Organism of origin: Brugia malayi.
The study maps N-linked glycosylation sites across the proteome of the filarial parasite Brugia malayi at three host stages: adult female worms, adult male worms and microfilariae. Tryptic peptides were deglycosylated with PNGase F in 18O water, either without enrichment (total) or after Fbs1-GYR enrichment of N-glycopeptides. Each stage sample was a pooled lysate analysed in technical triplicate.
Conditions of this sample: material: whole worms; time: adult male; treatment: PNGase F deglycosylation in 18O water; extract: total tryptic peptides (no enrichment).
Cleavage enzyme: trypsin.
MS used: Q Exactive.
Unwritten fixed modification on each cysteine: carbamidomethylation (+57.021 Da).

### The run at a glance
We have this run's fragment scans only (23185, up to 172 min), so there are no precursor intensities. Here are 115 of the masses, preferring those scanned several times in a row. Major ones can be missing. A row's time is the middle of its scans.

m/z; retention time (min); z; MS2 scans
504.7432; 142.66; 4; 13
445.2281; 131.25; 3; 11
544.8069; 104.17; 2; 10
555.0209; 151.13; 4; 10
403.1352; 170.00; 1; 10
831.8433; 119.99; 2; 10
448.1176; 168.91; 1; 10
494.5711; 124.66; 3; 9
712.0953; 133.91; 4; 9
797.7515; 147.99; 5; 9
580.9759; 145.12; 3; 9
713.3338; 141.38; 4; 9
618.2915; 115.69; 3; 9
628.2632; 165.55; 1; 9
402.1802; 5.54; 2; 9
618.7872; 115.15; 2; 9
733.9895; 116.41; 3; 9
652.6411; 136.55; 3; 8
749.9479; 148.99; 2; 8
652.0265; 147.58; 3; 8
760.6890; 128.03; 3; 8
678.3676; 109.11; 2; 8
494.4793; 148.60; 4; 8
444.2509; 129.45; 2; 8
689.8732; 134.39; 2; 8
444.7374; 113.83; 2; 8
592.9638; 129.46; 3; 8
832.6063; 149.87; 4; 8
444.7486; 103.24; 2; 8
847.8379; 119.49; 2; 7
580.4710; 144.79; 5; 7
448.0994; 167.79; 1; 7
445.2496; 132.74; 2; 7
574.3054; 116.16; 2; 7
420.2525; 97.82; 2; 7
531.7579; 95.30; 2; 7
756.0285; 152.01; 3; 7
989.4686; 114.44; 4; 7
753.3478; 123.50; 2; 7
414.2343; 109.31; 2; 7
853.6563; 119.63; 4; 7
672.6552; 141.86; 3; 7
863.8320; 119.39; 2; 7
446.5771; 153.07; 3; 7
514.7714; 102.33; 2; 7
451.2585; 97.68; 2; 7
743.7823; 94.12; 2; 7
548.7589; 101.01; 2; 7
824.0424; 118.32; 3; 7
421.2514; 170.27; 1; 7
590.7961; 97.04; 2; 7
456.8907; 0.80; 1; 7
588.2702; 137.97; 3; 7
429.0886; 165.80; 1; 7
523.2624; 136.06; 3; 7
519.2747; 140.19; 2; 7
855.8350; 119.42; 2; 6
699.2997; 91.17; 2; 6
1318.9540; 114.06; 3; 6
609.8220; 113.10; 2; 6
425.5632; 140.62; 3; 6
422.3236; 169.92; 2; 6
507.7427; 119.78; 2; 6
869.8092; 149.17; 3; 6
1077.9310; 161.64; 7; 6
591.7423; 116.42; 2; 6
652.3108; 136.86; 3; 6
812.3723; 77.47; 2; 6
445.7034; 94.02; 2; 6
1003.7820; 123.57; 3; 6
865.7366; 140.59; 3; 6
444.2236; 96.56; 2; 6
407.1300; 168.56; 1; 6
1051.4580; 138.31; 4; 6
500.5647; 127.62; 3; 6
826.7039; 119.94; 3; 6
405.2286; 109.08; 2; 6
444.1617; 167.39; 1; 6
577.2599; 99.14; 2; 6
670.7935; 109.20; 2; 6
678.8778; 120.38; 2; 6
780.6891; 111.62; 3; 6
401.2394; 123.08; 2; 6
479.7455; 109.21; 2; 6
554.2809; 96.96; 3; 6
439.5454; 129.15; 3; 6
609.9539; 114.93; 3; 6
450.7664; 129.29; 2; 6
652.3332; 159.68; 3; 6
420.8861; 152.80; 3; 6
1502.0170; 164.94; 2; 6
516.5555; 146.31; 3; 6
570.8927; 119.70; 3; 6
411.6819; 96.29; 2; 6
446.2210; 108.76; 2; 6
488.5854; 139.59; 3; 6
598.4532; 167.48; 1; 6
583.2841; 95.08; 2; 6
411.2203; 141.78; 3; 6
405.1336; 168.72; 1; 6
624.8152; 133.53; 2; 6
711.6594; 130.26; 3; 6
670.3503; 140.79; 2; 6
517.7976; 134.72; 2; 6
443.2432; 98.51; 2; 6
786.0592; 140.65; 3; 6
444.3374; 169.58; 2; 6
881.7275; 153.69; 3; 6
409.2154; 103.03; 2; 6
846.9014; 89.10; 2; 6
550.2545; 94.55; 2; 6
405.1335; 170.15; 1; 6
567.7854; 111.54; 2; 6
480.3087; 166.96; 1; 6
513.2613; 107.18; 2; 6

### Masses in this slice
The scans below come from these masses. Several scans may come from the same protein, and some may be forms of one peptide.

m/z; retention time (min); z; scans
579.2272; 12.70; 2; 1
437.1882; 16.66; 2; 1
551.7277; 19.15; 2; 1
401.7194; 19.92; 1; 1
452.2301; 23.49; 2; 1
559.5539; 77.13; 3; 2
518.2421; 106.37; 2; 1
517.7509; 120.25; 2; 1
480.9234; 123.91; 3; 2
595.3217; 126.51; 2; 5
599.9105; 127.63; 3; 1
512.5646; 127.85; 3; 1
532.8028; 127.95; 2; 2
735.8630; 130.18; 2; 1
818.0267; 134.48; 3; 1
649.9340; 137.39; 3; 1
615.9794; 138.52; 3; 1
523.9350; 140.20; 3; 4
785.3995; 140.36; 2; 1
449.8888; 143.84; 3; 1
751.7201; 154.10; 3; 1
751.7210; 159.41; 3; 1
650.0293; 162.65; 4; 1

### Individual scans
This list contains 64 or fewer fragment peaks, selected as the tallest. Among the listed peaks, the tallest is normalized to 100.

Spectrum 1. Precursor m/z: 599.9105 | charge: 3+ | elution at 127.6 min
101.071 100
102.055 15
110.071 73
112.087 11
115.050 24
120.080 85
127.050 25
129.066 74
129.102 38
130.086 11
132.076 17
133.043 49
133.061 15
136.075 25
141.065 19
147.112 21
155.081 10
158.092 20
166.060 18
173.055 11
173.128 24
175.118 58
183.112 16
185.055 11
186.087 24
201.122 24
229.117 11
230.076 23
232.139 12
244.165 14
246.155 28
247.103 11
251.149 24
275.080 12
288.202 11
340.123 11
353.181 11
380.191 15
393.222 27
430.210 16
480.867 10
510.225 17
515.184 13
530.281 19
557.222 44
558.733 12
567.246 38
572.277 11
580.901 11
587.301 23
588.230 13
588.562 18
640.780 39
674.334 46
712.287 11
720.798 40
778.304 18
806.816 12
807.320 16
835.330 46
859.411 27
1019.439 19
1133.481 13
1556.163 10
Peak annotations: 101.071 is a_2; 120.080 is immonium F; 129.066 is b_2; 110.071 is immonium H; 175.118 is y_1; 133.043 is immonium C(cam); 674.334 is y_6; 835.330 is y_15²⁺; 557.222 is y_15³⁺; 720.798 is y_12²⁺; 640.780 is y_11²⁺; 567.246 is y_10²⁺; 246.155 is y_2; 859.411 is y_8; 393.222 is y_3; 115.050 is int GG; 186.087 is b_3; 230.076 is int GGD; 587.301 is y_5; 158.092 is a_3; 1019.439 is y_9; 530.281 is y_4; 778.304 is y_13²⁺; 510.225 is y_9²⁺; 430.210 is y_8²⁺; 807.320 is y_14²⁺ isotope; 1133.481 is y_10; 275.080 is int NC; 558.733 is y_10-NH3²⁺; 806.816 is y_14²⁺; 173.055 is int GD; 712.287 is y_12-NH3²⁺; 112.087 is immonium R-NH3; 340.123 is b_5-H2O; 580.901 is y_16³⁺
Likeliest peptide: GAGGDCFNCGQSGHFAR (0.99)
Protein: Bm4910 (Bm4910, A0A0K0JGP5)

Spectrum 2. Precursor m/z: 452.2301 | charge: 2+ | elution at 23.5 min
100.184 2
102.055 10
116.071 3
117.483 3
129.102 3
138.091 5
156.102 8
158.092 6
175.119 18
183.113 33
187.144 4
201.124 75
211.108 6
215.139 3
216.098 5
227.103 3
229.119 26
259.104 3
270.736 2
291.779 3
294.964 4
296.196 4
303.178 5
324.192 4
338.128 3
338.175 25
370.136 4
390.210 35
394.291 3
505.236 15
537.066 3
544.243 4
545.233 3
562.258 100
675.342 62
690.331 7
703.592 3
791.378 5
Peak annotations: 562.258 is y_5; 201.124 is a_2; 675.342 is y_6; 390.210 is y_3; 229.119 is b_2; 338.175 is y_6²⁺; 175.119 is y_1; 505.236 is y_4; 102.055 is a_1; 211.108 is b_2-H2O; 158.092 is y_1-NH3; 303.178 is y_2; 216.098 is int SQ; 544.243 is y_5-H2O; 324.192 is b_3-H2O; 545.233 is y_5-NH3
Likeliest peptide: EVIGDSQR (0.99)
Protein: Uncharacterized protein (Bma-pqn-52, A0A4E9FFL2)

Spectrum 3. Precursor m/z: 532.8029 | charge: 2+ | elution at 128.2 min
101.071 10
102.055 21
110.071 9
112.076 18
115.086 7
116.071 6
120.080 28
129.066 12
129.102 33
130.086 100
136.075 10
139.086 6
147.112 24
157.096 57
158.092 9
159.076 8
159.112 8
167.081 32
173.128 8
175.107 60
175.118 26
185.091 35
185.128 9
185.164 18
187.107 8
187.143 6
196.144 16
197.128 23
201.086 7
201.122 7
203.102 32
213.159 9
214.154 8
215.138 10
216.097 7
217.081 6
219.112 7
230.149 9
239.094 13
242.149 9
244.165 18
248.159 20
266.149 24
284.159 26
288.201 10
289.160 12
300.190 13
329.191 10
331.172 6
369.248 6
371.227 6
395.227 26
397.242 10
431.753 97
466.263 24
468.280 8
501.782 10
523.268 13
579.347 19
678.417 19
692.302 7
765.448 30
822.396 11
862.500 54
Peak annotations: 130.086 is y_1-NH3; 431.753 is y_8²⁺; 175.107 is a_2; 862.500 is y_8; 185.091 is b_2-H2O; 129.102 is y_1-H2O; 203.102 is b_2; 765.448 is y_7; 120.080 is immonium F; 284.159 is int PSV; 395.227 is y_3; 466.263 is y_4; 147.112 is y_1; 266.149 is int PSV-H2O; 248.159 is y_2; 678.417 is y_6; 579.347 is y_5; 185.164 is int VI-CO; 300.190 is int SVI; 397.242 is int PSVI; 230.149 is y_2-H2O; 185.128 is int IA; 213.159 is int VI; 468.280 is int PSVIA; 187.107 is int SV; 159.112 is int SV-CO; 219.112 is int AF; 371.227 is int SVIA
Likeliest peptide: TTPSVIAFTK (0.99)
Protein: Bm13662, isoform a (bma-hsp-6, A0A0H5S7C6)

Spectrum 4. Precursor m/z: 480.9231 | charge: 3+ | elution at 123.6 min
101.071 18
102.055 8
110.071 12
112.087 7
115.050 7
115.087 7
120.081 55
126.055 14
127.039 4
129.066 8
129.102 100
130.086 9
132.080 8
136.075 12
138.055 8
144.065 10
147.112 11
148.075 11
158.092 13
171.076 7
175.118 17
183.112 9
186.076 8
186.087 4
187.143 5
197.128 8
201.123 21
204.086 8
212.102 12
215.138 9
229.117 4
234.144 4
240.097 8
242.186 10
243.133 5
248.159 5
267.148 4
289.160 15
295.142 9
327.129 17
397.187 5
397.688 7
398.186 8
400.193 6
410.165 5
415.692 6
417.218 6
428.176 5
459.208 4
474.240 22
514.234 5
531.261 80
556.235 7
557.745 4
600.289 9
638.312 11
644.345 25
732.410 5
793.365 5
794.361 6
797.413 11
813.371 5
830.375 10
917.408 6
Peak annotations: 531.261 is y_6; 644.345 is y_7; 474.240 is y_5; 101.071 is immonium Q; 175.118 is y_1; 327.129 is int PND; 289.160 is y_3; 158.092 is y_1-NH3; 797.413 is b_7; 242.186 is b_2; 600.289 is y_12²⁺; 556.235 is int PNDTQ; 112.087 is immonium R-NH3; 400.193 is y_4-NH3; 417.218 is y_4; 428.176 is int PNDT; 514.234 is y_6-NH3
Likeliest peptide: LKPNDTQLGGQGGR (0.99)
Protein: BMA-ICD-2, isoform b (bma-icd-2, A0A0J9XPL1)

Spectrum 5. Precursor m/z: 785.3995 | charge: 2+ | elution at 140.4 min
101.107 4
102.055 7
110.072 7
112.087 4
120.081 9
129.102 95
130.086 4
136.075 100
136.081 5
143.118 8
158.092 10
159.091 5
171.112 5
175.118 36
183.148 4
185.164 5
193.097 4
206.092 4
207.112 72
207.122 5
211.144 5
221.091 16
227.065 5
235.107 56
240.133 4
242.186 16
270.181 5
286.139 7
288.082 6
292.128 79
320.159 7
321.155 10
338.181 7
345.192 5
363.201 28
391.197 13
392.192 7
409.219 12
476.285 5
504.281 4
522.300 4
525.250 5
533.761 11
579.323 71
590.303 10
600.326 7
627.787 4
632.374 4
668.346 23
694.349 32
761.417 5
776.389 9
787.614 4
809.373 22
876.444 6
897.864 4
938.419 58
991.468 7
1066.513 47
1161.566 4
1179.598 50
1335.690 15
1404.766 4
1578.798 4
Peak annotations: 136.075 is immonium Y; 292.128 is b_3; 207.112 is a_2; 579.323 is y_5; 938.419 is y_8; 235.107 is b_2; 1179.598 is y_10; 1066.513 is y_9; 175.118 is y_1; 694.349 is y_6; 363.201 is a_4; 668.346 is y_12²⁺; 809.373 is y_7; 242.186 is int LK; 221.091 is int YG; 1335.690 is y_12; 391.197 is b_4; 409.219 is y_3; 533.761 is y_9²⁺; 590.303 is y_10²⁺; 321.155 is y_2-NH3; 158.092 is y_1-NH3; 776.389 is precursor-H2O²⁺; 143.118 is int GI-CO; 338.181 is y_2; 392.192 is y_3-NH3; 991.468 is b_9; 102.055 is immonium E; 320.159 is int YGV; 286.139 is int DGI; 288.082 is int DDG; 876.444 is b_8; 476.285 is a_5; 171.112 is int GI; 270.181 is int GVL; 525.250 is y_9-NH3²⁺; 761.417 is b_7; 112.087 is immonium R-NH3; 504.281 is b_5; 632.374 is b_6; 101.107 is immonium K; 522.300 is y_4; 1161.566 is b_11; 193.097 is int YG-CO
Likeliest peptide: AYGVLKEDDGIAYR (0.99)
Protein: Peroxiredoxin 2 (tsa-2, Q17172)

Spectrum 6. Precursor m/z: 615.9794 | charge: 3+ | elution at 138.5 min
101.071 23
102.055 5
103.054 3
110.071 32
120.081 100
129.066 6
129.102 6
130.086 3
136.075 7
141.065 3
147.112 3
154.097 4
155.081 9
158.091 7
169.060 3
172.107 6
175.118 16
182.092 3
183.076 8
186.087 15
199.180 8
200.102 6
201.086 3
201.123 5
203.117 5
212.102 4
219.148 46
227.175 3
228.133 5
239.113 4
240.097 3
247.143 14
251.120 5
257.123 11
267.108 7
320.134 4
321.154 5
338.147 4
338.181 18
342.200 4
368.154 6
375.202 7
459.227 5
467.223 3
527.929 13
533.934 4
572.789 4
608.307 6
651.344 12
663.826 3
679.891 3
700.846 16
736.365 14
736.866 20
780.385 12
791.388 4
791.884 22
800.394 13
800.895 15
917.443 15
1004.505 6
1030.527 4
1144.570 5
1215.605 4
Peak annotations: 120.081 is immonium F; 219.148 is a_2; 110.071 is immonium H; 101.071 is immonium Q; 791.884 is y_14-NH3²⁺; 736.866 is y_13²⁺ isotope; 338.181 is y_2; 700.846 is y_12²⁺; 175.118 is y_1; 186.087 is int GQ; 917.443 is y_7; 800.895 is y_14²⁺ isotope; 247.143 is b_2; 736.365 is y_13²⁺; 800.394 is y_14²⁺; 780.385 is y_6; 651.344 is y_5; 257.123 is int QAG; 183.076 is int EA-H2O; 136.075 is immonium Y; 158.091 is y_1-NH3; 267.108 is int HE; 375.202 is b_3; 608.307 is y_10²⁺; 172.107 is int QA-CO; 129.066 is int AG; 200.102 is int QA; 1144.570 is y_9; 459.227 is y_7²⁺; 321.154 is y_2-NH3; 102.055 is immonium E; 228.133 is int VQ; 239.113 is int HE-CO; 791.388 is y_14-H2O²⁺; 533.934 is y_14³⁺; 1215.605 is y_10; 320.134 is int HEA-H2O; 338.147 is int HEA; 1030.527 is y_8; 572.789 is y_9²⁺; 467.223 is y_3; 201.086 is int EA; 663.826 is y_11-NH3²⁺
Likeliest peptide: FVQAGQANIHEAIEYR (0.99)
Protein: Uncharacterized protein (Bma-pqn-52, A0A4E9FFL2)

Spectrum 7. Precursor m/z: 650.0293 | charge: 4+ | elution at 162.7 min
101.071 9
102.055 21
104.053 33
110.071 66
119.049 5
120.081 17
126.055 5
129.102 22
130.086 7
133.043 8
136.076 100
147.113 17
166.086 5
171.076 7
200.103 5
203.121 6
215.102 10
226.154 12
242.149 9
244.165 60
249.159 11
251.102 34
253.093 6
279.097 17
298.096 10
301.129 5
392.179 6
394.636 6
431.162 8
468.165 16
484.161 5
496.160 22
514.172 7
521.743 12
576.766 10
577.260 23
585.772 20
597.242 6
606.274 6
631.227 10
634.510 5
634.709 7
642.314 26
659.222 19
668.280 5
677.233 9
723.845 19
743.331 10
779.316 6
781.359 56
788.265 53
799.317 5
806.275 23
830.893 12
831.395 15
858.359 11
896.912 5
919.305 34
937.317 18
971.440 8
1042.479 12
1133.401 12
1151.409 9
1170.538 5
Peak annotations: 136.076 is immonium Y; 110.071 is immonium H; 244.165 is y_2; 781.359 is y_13²⁺; 788.265 is b_6-H2O; 919.305 is b_7-H2O; 251.102 is int DY-CO; 104.053 is immonium M; 642.314 is y_11²⁺; 577.260 is y_10-NH3²⁺; 806.275 is b_6; 496.160 is b_4-H2O; 129.102 is y_1-H2O; 102.055 is a_1; 585.772 is y_10²⁺; 659.222 is b_5-H2O; 723.845 is y_12²⁺; 937.317 is b_7; 279.097 is int DY; 147.113 is y_1; 831.395 is y_14²⁺ isotope; 830.893 is y_14²⁺; 1133.401 is b_9-H2O; 521.743 is y_9²⁺; 1042.479 is y_9; 226.154 is y_2-H2O; 858.359 is y_7; 743.331 is y_6; 576.766 is y_10-H2O²⁺; 298.096 is int CH; 215.102 is int VD; 101.071 is immonium Q; 242.149 is int IQ; 1151.409 is b_9; 677.233 is b_5; 971.440 is y_8; 133.043 is immonium C(cam); 130.086 is y_1-NH3; 514.172 is b_4; 394.636 is b_6-H2O²⁺; 606.274 is y_5; 253.093 is int DH; 392.179 is int DYI; 1170.538 is y_10; 301.129 is int HY; 200.103 is int QA; 484.161 is int DHCA
Likeliest peptide: ESCHYEMVDYIQALDHCAMPK (0.99)
Protein: Cytochrome b-c1 complex subunit 6 (Bm6047, A0A0H5SHJ5)

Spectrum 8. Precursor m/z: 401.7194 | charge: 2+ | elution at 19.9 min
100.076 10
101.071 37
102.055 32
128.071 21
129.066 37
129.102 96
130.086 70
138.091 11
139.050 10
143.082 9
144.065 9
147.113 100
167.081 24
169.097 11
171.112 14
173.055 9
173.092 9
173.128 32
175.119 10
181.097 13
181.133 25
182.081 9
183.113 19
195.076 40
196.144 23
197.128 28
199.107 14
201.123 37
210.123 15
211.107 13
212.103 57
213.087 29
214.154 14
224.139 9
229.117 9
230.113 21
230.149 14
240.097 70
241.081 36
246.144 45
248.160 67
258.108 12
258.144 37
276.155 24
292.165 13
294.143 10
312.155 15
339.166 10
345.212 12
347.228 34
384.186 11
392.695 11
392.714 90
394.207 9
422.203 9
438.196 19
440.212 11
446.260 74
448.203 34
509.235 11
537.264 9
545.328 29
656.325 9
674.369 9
Peak annotations: 147.113 is y_1; 129.102 is y_1-H2O; 392.714 is precursor-H2O²⁺; 446.260 is y_4; 240.097 is b_2-H2O; 130.086 is y_1-NH3; 101.071 is a_1; 241.081 is b_2-NH3; 102.055 is immonium E; 545.328 is y_5; 230.113 is a_2; 258.108 is b_2; 339.166 is b_3-H2O; 674.369 is y_6; 656.325 is b_6
Likeliest peptide: QEVDAIK (0.55); EQVELGK (0.15)
Protein: mitogen-activated protein kinase kinase (Bma-sek-3, A0A0K0JYZ3), if the peptide is right

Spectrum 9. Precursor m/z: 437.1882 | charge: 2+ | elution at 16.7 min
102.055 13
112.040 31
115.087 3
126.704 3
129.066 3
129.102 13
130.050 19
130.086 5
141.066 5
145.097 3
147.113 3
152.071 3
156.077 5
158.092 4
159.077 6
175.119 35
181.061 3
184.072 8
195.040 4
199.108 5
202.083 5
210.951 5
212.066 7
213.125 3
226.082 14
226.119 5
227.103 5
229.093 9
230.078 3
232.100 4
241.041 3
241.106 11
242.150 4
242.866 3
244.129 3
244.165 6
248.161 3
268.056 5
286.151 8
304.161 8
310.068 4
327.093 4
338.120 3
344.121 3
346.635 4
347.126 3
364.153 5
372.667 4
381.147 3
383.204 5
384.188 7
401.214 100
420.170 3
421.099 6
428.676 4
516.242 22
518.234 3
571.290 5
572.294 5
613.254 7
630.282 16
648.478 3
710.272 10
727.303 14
Peak annotations: 401.214 is y_3; 175.119 is y_1; 516.242 is y_4; 130.050 is b_1; 630.282 is y_5; 727.303 is y_6-NH3; 226.082 is b_2-H2O; 102.055 is a_1; 229.093 is int NN; 304.161 is y_2; 286.151 is y_2-H2O; 613.254 is y_5-NH3; 384.188 is y_3-NH3; 199.108 is int PE-CO; 364.153 is y_6-NH3²⁺; 227.103 is int PE; 202.083 is int ND-CO; 383.204 is y_3-H2O; 372.667 is y_6²⁺; 428.676 is precursor-NH3²⁺; 158.092 is y_1-NH3; 344.121 is int NND; 230.078 is int ND
Likeliest peptide: (+42.01)-SNNDPER (0.99)
Protein: Bm4910 (Bm4910, A0A0K0JGP5)

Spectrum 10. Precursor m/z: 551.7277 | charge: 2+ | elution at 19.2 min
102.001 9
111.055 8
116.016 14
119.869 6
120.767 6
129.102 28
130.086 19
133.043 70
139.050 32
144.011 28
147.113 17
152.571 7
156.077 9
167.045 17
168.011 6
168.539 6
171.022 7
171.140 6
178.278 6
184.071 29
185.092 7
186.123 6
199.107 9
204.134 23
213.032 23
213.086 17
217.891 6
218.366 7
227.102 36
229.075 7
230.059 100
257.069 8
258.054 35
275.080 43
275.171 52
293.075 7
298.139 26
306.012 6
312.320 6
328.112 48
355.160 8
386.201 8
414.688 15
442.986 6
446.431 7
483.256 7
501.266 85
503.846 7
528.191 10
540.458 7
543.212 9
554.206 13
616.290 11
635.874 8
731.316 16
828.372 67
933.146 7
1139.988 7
Peak annotations: 501.266 is y_5; 133.043 is a_1; 828.372 is y_8; 275.171 is y_3; 328.112 is int PDD; 275.080 is b_2; 227.102 is int PE; 258.054 is b_2-NH3; 129.102 is y_1-H2O; 298.139 is int PEA; 204.134 is y_2; 130.086 is y_1-NH3; 213.086 is int PD; 147.113 is y_1; 731.316 is y_7; 414.688 is y_8²⁺; 554.206 is int PDDPE; 616.290 is y_6; 199.107 is int PE-CO; 543.212 is precursor-NH3²⁺; 386.201 is y_4-H2O; 257.069 is b_2-H2O; 355.160 is int PEAG; 483.256 is y_5-H2O; 185.092 is int PD-CO; 186.123 is y_2-H2O
Likeliest peptide: CNPDDPEAGK (0.99)
Protein: Uncharacterized protein (Bma-pqn-52, A0A4E9FFL2)

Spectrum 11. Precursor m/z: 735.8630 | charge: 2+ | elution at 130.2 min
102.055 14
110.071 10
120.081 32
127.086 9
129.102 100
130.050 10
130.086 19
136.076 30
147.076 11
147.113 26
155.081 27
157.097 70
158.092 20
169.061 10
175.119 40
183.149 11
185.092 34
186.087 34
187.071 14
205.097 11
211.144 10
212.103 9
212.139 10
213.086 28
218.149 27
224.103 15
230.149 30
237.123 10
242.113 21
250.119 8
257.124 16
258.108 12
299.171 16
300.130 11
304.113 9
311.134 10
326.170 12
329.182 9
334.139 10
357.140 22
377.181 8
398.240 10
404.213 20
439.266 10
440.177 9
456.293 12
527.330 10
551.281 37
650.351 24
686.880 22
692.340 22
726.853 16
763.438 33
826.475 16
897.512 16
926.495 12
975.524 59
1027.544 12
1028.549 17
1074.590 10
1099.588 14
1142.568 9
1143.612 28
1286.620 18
Peak annotations: 129.102 is y_1-H2O; 157.097 is a_2; 551.281 is y_5; 185.092 is b_2; 763.438 is y_7; 120.081 is immonium F; 136.076 is immonium Y; 218.149 is y_2; 147.113 is y_1; 650.351 is y_6; 357.140 is int PGSD; 692.340 is y_13²⁺; 242.113 is b_3; 404.213 is y_4; 130.086 is y_1-NH3; 1286.620 is y_12; 726.853 is precursor-H2O²⁺; 224.103 is b_3-H2O; 102.055 is immonium E; 1027.544 is y_9; 926.495 is y_8; 258.108 is int GEA; 334.139 is int FGE; 311.134 is b_4-H2O; 304.113 is int SDT; 1142.568 is y_10; 329.182 is y_3-H2O
Likeliest peptide: SPGSDTYIVFGEAK (0.90)
Protein: BMA-ICD-2, isoform b (bma-icd-2, A0A0J9XPL1)

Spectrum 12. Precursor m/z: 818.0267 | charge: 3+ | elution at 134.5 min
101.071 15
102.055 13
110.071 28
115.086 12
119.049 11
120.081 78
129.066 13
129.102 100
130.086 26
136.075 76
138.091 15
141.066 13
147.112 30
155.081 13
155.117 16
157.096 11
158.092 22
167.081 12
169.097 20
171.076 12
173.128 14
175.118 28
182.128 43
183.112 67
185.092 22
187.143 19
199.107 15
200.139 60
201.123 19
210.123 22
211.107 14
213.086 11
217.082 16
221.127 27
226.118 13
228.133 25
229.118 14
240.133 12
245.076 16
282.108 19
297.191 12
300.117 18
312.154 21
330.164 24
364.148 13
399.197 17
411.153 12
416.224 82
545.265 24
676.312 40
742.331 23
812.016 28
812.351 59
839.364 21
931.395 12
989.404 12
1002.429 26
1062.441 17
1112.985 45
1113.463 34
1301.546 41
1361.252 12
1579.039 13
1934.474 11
Peak annotations: 416.224 is y_4; 120.081 is immonium F; 136.075 is immonium Y; 183.112 is int VT-H2O; 200.139 is a_2; 812.351 is precursor-NH3³⁺; 1301.546 is y_11; 676.312 is y_6; 175.118 is y_1; 812.016 is precursor-H2O³⁺; 1002.429 is y_8; 228.133 is b_2; 545.265 is y_5; 185.092 is int PS; 210.123 is b_2-H2O; 158.092 is y_1-NH3; 839.364 is y_7; 312.154 is b_3-NH3; 282.108 is int PSD-H2O; 201.123 is int VT; 300.117 is int PSD; 399.197 is y_4-NH3; 1062.441 is y_18²⁺; 217.082 is int ES; 245.076 is int DE; 101.071 is a_1; 211.107 is b_2-NH3; 173.128 is int VT-CO; 102.055 is immonium E; 364.148 is int TFD; 931.395 is y_16²⁺; 167.081 is int PS-H2O; 157.096 is int PS-CO
Likeliest peptide: QVTFDESSKEPSDYYMEPSGR (0.99)
Protein: Uncharacterized protein (Bma-epg-3, A0A4E9FA24)

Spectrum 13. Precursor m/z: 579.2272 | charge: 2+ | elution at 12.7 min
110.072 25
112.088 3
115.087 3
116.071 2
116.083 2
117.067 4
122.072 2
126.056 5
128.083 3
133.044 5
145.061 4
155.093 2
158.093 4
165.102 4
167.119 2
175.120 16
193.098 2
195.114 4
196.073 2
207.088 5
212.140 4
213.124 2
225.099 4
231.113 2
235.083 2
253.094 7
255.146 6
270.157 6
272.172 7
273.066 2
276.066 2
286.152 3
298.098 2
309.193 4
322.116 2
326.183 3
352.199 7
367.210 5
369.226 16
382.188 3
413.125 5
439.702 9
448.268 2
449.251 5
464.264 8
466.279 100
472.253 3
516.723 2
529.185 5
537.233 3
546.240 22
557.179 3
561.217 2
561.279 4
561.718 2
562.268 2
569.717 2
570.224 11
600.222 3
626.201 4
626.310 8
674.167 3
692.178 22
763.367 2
Peak annotations: no assignments
Likeliest peptide: no confident match

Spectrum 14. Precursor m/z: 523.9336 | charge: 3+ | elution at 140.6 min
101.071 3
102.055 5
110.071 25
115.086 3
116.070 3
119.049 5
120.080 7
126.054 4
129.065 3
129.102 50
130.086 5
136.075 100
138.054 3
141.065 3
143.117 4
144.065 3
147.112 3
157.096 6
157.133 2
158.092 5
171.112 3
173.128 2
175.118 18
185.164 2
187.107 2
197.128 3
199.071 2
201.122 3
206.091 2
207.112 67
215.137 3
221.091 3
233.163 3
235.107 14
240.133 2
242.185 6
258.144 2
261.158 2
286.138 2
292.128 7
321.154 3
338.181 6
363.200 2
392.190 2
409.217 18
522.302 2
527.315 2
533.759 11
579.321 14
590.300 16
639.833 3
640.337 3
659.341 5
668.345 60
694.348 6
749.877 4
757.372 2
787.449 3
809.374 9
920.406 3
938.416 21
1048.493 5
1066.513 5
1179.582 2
The same neutral mass as scan 5, in a different charge state and at about the same time. Recurring here: that scan's y_5, y_6, y_7, y_8, y_9, y_9²⁺, y_10²⁺ and y_12²⁺.
Peak annotations: 136.075 is immonium Y; 207.112 is a_2; 668.345 is y_12²⁺; 129.102 is int GV-CO; 938.416 is y_8; 409.217 is y_3; 175.118 is y_1; 590.300 is y_10²⁺; 235.107 is b_2; 579.321 is y_5; 533.759 is y_9²⁺; 809.374 is y_7; 292.128 is b_3; 694.348 is y_6; 157.096 is int GV; 338.181 is y_2; 242.185 is int LK; 1066.513 is y_9; 102.055 is immonium E; 659.341 is y_12-H2O²⁺; 1048.493 is b_10; 158.092 is y_1-NH3; 749.877 is y_13²⁺; 143.117 is int GI-CO; 321.154 is y_2-NH3; 221.091 is int YG; 640.337 is y_11²⁺ isotope; 920.406 is y_8-H2O; 639.833 is y_11²⁺; 171.112 is int GI; 392.190 is y_3-NH3; 258.144 is int KE; 240.133 is int KE-H2O; 286.138 is int DGI; 522.302 is y_4
Likeliest peptide: AYGVLKEDDGIAYR (0.99)
Protein: Peroxiredoxin 2 (tsa-2, Q17172)

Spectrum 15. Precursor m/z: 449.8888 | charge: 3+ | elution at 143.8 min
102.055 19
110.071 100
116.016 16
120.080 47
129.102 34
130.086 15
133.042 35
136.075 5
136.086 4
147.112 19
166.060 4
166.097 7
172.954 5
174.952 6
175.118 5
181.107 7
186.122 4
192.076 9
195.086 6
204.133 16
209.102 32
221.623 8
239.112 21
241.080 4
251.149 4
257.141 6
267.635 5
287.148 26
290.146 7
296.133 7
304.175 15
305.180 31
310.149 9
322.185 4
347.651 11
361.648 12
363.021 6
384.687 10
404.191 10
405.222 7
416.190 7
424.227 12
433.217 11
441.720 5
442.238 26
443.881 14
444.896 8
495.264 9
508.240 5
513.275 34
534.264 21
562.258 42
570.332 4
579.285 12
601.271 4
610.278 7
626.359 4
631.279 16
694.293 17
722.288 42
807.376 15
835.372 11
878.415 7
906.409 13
Peak annotations: 110.071 is immonium H; 120.080 is immonium F; 722.288 is b_5; 562.258 is b_4; 133.042 is immonium C(cam); 129.102 is y_1-H2O; 513.275 is y_5; 209.102 is int AH; 305.180 is y_3; 287.148 is b_2-NH3; 442.238 is y_4; 534.264 is a_4; 239.112 is int HT; 147.112 is y_1; 102.055 is immonium E; 694.293 is a_5; 204.133 is y_2; 130.086 is y_1-NH3; 304.175 is b_2; 807.376 is a_6; 443.881 is precursor-H2O³⁺; 906.409 is b_7; 424.227 is y_4-H2O; 361.648 is b_5²⁺; 433.217 is b_3; 835.372 is b_6; 310.149 is int AHT; 495.264 is y_5-H2O; 221.623 is y_4²⁺; 878.415 is a_7; 416.190 is b_3-NH3; 405.222 is a_3; 296.133 is int HTG; 181.107 is int AH-CO; 257.141 is y_5²⁺; 186.122 is y_2-H2O; 322.185 is int IAH; 626.359 is y_6; 601.271 is b_10²⁺
Likeliest peptide: FREECIAHTGK (0.99)
Protein: Cytochrome b-c1 complex subunit 6 (Bm6047, A0A0H5SHJ5)

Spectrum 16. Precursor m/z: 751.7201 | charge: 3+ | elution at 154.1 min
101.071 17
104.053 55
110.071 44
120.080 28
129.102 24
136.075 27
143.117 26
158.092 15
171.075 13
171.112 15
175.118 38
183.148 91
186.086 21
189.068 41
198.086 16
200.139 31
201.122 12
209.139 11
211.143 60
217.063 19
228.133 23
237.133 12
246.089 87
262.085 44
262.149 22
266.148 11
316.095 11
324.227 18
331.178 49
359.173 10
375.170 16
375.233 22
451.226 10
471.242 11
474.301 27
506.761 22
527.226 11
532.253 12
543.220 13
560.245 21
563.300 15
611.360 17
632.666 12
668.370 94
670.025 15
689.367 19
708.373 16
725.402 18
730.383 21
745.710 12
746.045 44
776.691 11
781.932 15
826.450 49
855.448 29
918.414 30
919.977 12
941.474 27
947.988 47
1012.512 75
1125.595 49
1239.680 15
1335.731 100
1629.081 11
Peak annotations: 1335.731 is y_12; 668.370 is y_12²⁺; 183.148 is int IP-CO; 246.089 is b_3; 1012.512 is y_9; 211.143 is int IP; 104.053 is immonium M; 331.178 is a_4; 1125.595 is y_10; 826.450 is y_7; 947.988 is y_17²⁺; 110.071 is immonium H; 262.085 is int M(+15.99)N; 746.045 is precursor-NH3³⁺; 189.068 is b_2; 175.118 is y_1; 200.139 is int NI-CO; 918.414 is b_9; 855.448 is y_15²⁺; 941.474 is y_8; 474.301 is y_4; 143.117 is int GL-CO; 228.133 is int NI; 375.233 is y_3; 262.149 is y_2; 506.761 is y_9²⁺; 186.086 is int GQ; 730.383 is precursor-CH4SO³⁺; 324.227 is int IPI; 725.402 is y_6; 101.071 is immonium Q; 611.360 is y_5; 708.373 is y_6-NH3; 375.170 is int M(+15.99)NI; 171.112 is int GL; 563.300 is y_10²⁺; 781.932 is y_14²⁺; 670.025 is y_18³⁺; 158.092 is y_1-NH3; 745.710 is precursor-H2O³⁺; 237.133 is int HV; 201.122 is int IS; 527.226 is b_6-NH3; 209.139 is int HV-CO; 471.242 is y_8²⁺; 359.173 is b_4
Likeliest peptide: MGGLGQM(+15.99)NIPILADTNHVISR (0.99)
Protein: a variant or close relative of Peroxiredoxin 2 (tsa-2, Q17172)

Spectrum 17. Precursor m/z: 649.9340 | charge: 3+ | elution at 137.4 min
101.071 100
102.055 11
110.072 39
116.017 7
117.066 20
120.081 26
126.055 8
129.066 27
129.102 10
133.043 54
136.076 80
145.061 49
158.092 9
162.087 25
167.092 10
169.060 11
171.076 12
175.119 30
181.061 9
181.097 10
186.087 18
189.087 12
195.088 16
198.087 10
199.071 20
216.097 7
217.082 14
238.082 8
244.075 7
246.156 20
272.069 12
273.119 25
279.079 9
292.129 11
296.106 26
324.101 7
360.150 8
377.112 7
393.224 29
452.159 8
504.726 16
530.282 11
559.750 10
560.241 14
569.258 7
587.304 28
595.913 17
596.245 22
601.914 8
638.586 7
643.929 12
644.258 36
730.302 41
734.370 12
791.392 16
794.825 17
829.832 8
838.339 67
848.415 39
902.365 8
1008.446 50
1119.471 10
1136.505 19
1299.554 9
Peak annotations: 101.071 is immonium Q; 136.076 is immonium Y; 838.339 is y_14²⁺; 133.043 is immonium C(cam); 1008.446 is y_9; 145.061 is b_2; 730.302 is y_12²⁺; 110.072 is immonium H; 848.415 is y_8; 644.258 is precursor-NH3³⁺; 175.119 is y_1; 393.224 is y_3; 587.304 is y_5; 120.081 is immonium F; 296.106 is int CY-CO; 273.119 is b_3; 246.156 is y_2; 117.066 is a_2; 199.071 is int SE-H2O; 1136.505 is y_10; 186.087 is int GQ; 794.825 is y_13²⁺; 504.726 is y_9²⁺; 791.392 is y_7; 195.088 is int GH; 560.241 is y_10-NH3²⁺; 217.082 is int SE; 189.087 is int SE-CO; 734.370 is y_6; 643.929 is precursor-H2O³⁺; 530.282 is y_4; 292.129 is int YQ; 102.055 is immonium E; 167.092 is int GH-CO; 198.087 is int QS-H2O; 1119.471 is y_10-NH3; 158.092 is y_1-NH3; 360.150 is b_4; 452.159 is int CYQ; 601.914 is y_15³⁺; 902.365 is y_15²⁺; 829.832 is y_14-NH3²⁺; 324.101 is int CY; 216.097 is int QS; 377.112 is int SEC
Likeliest peptide: SGQSECYQCGGFGHFAR (0.99)
Protein: Bm4910 (Bm4910, A0A0K0JGP5)

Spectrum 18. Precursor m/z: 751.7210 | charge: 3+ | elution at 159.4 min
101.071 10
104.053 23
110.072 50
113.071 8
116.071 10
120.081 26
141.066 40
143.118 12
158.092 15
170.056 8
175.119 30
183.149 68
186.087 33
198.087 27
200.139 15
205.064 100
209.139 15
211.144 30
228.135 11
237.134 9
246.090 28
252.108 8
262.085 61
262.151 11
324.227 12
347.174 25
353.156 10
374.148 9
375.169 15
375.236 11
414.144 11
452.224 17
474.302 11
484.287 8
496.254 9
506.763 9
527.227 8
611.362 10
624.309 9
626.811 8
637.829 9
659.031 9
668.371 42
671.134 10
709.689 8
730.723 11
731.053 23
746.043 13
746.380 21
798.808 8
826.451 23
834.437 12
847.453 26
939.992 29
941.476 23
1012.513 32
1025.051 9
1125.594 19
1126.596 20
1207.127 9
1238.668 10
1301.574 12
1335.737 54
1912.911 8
The same precursor as scan 16, but 5 min later. A modification may sit on another residue here, which would move the fragments between the two sites. The peaks in common include scan 16's y_5, y_7, y_8, y_9, y_9²⁺, y_10, y_12 and y_12²⁺.
Peak annotations: 205.064 is b_2; 183.149 is int IP-CO; 262.085 is b_3; 1335.737 is y_12; 110.072 is immonium H; 668.371 is y_12²⁺; 141.066 is b_2-CH4SO; 186.087 is int GQ; 1012.513 is y_9; 175.119 is y_1; 211.144 is int IP; 939.992 is y_17²⁺; 246.090 is int MN; 198.087 is b_3-CH4SO; 847.453 is y_15²⁺; 347.174 is a_4; 826.451 is y_7; 941.476 is y_8; 104.053 is immonium M; 746.380 is precursor-NH3³⁺ isotope; 1126.596 is y_10 isotope; 1125.594 is y_10; 452.224 is int TNHV; 158.092 is y_1-NH3; 375.169 is b_4; 200.139 is int NI-CO; 209.139 is int HV-CO; 746.043 is precursor-NH3³⁺; 324.227 is int IPI; 262.151 is y_2; 228.135 is int NI; 474.302 is y_4; 375.236 is y_3; 353.156 is int TNH; 611.362 is y_5; 101.071 is immonium Q; 237.134 is int HV; 506.763 is y_9²⁺; 1025.051 is y_19²⁺; 496.254 is b_6-CH4SO; 374.148 is int QMN; 252.108 is int NH
Likeliest peptide: M(+15.99)GGLGQMNIPILADTNHVISR (0.99)
Protein: a variant or close relative of Peroxiredoxin 2 (tsa-2, Q17172)

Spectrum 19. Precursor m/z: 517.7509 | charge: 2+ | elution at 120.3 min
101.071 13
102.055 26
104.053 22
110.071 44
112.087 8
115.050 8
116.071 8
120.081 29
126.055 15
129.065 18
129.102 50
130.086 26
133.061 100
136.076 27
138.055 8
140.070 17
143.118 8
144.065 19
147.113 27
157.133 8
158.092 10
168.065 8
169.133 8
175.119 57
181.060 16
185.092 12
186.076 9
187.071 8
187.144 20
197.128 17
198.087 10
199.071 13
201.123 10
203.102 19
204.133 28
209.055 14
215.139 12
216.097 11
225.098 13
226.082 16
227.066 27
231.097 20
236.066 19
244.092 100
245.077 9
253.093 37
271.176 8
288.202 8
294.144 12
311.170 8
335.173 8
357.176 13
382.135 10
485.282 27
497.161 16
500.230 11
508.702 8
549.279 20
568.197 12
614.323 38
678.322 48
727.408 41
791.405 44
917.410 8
Peak annotations: 244.092 is b_2; 175.119 is y_1; 678.322 is y_5; 791.405 is y_6; 727.408 is y_6-CH4SO; 614.323 is y_5-CH4SO; 227.066 is b_2-NH3; 485.282 is y_4-CH4SO; 102.055 is immonium E; 104.053 is immonium M; 549.279 is y_4; 226.082 is b_2-H2O; 357.176 is b_3; 101.071 is immonium Q; 216.097 is a_2; 158.092 is y_1-NH3; 112.087 is immonium R-NH3; 288.202 is y_2; 271.176 is y_2-NH3
Likeliest peptide: DQIENM(+15.99)IR (0.99)
Protein: Bm13662, isoform a (bma-hsp-6, A0A0H5S7C6)

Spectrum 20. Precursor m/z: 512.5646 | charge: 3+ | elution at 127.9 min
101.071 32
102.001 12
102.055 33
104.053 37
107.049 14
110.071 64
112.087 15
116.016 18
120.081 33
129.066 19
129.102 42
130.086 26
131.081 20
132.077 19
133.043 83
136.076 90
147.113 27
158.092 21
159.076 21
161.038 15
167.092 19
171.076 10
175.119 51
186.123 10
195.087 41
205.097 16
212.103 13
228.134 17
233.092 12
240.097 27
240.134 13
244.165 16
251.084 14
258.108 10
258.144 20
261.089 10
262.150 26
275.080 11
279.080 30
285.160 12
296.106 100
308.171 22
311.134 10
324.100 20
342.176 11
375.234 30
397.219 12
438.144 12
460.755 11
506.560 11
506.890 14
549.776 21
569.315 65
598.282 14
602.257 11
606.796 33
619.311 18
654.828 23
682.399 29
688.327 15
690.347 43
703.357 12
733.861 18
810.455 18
Peak annotations: 296.106 is a_2; 136.076 is immonium Y; 133.043 is a_1; 569.315 is y_5; 110.071 is immonium H; 175.119 is y_1; 195.087 is int GH; 606.796 is y_10²⁺; 101.071 is immonium Q; 375.234 is y_3; 682.399 is y_6; 262.150 is y_2; 308.171 is int IGH; 158.092 is y_1-NH3; 549.776 is y_9²⁺; 324.100 is b_2; 167.092 is int GH-CO; 810.455 is y_7; 688.327 is y_11²⁺; 112.087 is immonium R-NH3; 506.890 is precursor-NH3³⁺; 598.282 is y_10-NH3²⁺; 397.219 is y_7-NH3²⁺; 438.144 is b_3; 285.160 is y_5²⁺; 506.560 is precursor-H2O³⁺; 275.080 is int NC; 460.755 is y_8-H2O²⁺
Likeliest peptide: CYNCQQIGHISR (0.99)
Protein: Bm4910 (Bm4910, A0A0K0JGP5)

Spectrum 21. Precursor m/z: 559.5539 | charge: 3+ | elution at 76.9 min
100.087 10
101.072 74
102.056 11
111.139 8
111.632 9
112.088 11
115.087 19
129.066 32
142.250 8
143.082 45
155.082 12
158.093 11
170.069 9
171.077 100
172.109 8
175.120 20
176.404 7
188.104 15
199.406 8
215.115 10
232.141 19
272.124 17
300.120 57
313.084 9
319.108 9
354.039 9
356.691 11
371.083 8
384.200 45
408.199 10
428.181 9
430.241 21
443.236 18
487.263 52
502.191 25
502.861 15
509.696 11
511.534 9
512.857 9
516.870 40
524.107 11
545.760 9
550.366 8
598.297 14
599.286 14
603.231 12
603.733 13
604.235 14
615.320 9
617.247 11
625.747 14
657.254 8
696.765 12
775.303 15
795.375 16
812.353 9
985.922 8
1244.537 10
Peak annotations: no assignments
Likeliest peptide: unknown

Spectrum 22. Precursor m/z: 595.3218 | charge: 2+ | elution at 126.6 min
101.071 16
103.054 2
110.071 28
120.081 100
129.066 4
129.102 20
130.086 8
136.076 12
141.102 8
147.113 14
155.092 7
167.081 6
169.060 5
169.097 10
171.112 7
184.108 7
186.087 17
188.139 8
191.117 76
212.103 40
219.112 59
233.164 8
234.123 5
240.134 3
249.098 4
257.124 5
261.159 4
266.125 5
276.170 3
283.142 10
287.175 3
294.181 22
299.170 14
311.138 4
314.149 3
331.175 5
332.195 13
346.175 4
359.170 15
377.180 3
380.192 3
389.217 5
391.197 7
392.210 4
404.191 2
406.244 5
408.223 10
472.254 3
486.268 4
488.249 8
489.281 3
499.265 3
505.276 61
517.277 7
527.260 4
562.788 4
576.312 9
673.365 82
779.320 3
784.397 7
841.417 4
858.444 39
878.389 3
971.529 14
Peak annotations: 120.081 is immonium F; 673.365 is y_6; 191.117 is a_2; 505.276 is y_4; 219.112 is b_2; 212.103 is int PN; 858.444 is y_8; 294.181 is y_2; 129.102 is y_1-H2O; 186.087 is int GQ; 101.071 is immonium Q; 359.170 is int PNF; 299.170 is int IGQ; 147.113 is y_1; 971.529 is y_9; 332.195 is b_3; 283.142 is int GQP; 169.097 is int PA; 408.223 is y_3; 576.312 is y_5; 130.086 is y_1-NH3; 488.249 is y_4-NH3; 233.164 is int FI-CO; 141.102 is int PA-CO; 391.197 is y_3-NH3; 517.277 is b_5; 184.108 is int PN-CO; 784.397 is y_7-NH3; 171.112 is int IG; 389.217 is b_4; 486.268 is y_9²⁺; 527.260 is int PAPNF; 261.159 is int FI; 841.417 is y_8-NH3; 276.170 is y_2-H2O; 380.192 is int PAPN; 499.265 is b_5-H2O; 489.281 is a_5
Likeliest peptide: AFIGQPAPNFK (0.99)
Protein: Peroxiredoxin 2 (tsa-2, Q17172)

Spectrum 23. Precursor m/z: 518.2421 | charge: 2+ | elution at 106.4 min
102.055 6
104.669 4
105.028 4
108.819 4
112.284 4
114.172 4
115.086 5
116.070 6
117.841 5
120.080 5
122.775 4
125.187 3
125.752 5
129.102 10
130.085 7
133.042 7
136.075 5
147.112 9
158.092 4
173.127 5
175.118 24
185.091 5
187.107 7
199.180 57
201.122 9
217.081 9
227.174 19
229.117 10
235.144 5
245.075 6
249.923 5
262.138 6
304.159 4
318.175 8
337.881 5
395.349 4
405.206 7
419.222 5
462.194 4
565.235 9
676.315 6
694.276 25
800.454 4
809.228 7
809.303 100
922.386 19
Peak annotations: 809.303 is y_6; 199.180 is a_2; 694.276 is y_5; 175.118 is y_1; 227.174 is b_2; 922.386 is y_7; 229.117 is int LD; 201.122 is int LD-CO; 217.081 is int DE-CO; 565.235 is y_4; 405.206 is y_3; 133.042 is immonium C(cam); 102.055 is immonium E; 245.075 is int DE; 304.159 is y_2; 158.092 is y_1-NH3
Likeliest peptide: LLDECTER (0.99)
Protein: Cytochrome b-c1 complex subunit 6 (Bm6047, A0A0H5SHJ5)

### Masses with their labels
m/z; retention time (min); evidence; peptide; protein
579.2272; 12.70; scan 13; unassigned; -
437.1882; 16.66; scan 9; (+42.01)-SNNDPER; Bm4910 (A0A0K0JGP5)
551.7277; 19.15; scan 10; CNPDDPEAGK; Bma-pqn-52
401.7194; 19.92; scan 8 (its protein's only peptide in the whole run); QEVDAIK (uncertain); Bma-sek-3, if the peptide is right (rests on one peptide)
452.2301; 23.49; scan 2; EVIGDSQR; Bma-pqn-52
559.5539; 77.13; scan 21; unassigned; -
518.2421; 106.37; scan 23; LLDECTER; Cytochrome b-c1 complex subunit 6 (A0A0H5SHJ5)
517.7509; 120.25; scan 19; DQIENM(+15.99)IR; bma-hsp-6
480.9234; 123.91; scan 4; LKPNDTQLGGQGGR; bma-icd-2
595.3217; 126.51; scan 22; AFIGQPAPNFK; tsa-2
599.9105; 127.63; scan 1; GAGGDCFNCGQSGHFAR; Bm4910 (A0A0K0JGP5)
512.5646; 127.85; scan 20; CYNCQQIGHISR; Bm4910 (A0A0K0JGP5)
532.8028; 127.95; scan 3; TTPSVIAFTK; bma-hsp-6
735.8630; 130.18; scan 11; SPGSDTYIVFGEAK; bma-icd-2
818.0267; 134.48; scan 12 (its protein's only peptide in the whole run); QVTFDESSKEPSDYYMEPSGR; Bma-epg-3 (rests on one peptide)
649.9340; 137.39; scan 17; SGQSECYQCGGFGHFAR; Bm4910 (A0A0K0JGP5)
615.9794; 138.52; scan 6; FVQAGQANIHEAIEYR; Bma-pqn-52
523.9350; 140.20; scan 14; AYGVLKEDDGIAYR; tsa-2
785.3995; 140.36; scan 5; AYGVLKEDDGIAYR; tsa-2
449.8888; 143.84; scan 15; FREECIAHTGK; Cytochrome b-c1 complex subunit 6 (A0A0H5SHJ5)
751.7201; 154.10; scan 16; MGGLGQM(+15.99)NIPILADTNHVISR; a variant or close relative of tsa-2
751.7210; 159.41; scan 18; M(+15.99)GGLGQMNIPILADTNHVISR; a variant or close relative of tsa-2
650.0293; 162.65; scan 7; ESCHYEMVDYIQALDHCAMPK; Cytochrome b-c1 complex subunit 6 (A0A0H5SHJ5)

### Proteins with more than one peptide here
- Scans 1, 9, 17 and 20: 4 peptides of Bm4910 (Bm4910, A0A0K0JGP5). These scans cover residues 2-8, 33-49, 69-85 and 127-138 of its 147 residues.
- Scans 2, 6 and 10: 3 peptides of Uncharacterized protein (Bma-pqn-52, A0A4E9FFL2). These scans cover residues 116-131, 189-198 and 210-217 of its 283 residues.
- Scans 3 and 19: 2 peptides of Bm13662, isoform a (bma-hsp-6, A0A0H5S7C6). These scans cover residues 74-83 and 544-551 of its 669 residues.
- Scans 4 and 11: 2 peptides of BMA-ICD-2, isoform b (bma-icd-2, A0A0J9XPL1). These scans cover residues 120-133 and 149-162 of its 224 residues.
- Scans 5, 14, 16, 18 and 22: 3 peptides of Peroxiredoxin 2 (tsa-2, Q17172) or of its close relatives.
- Scans 7, 15 and 23: 3 peptides of Cytochrome b-c1 complex subunit 6 (Bm6047, A0A0H5SHJ5). These scans cover residues 27-37, 41-48 and 57-77 of its 83 residues.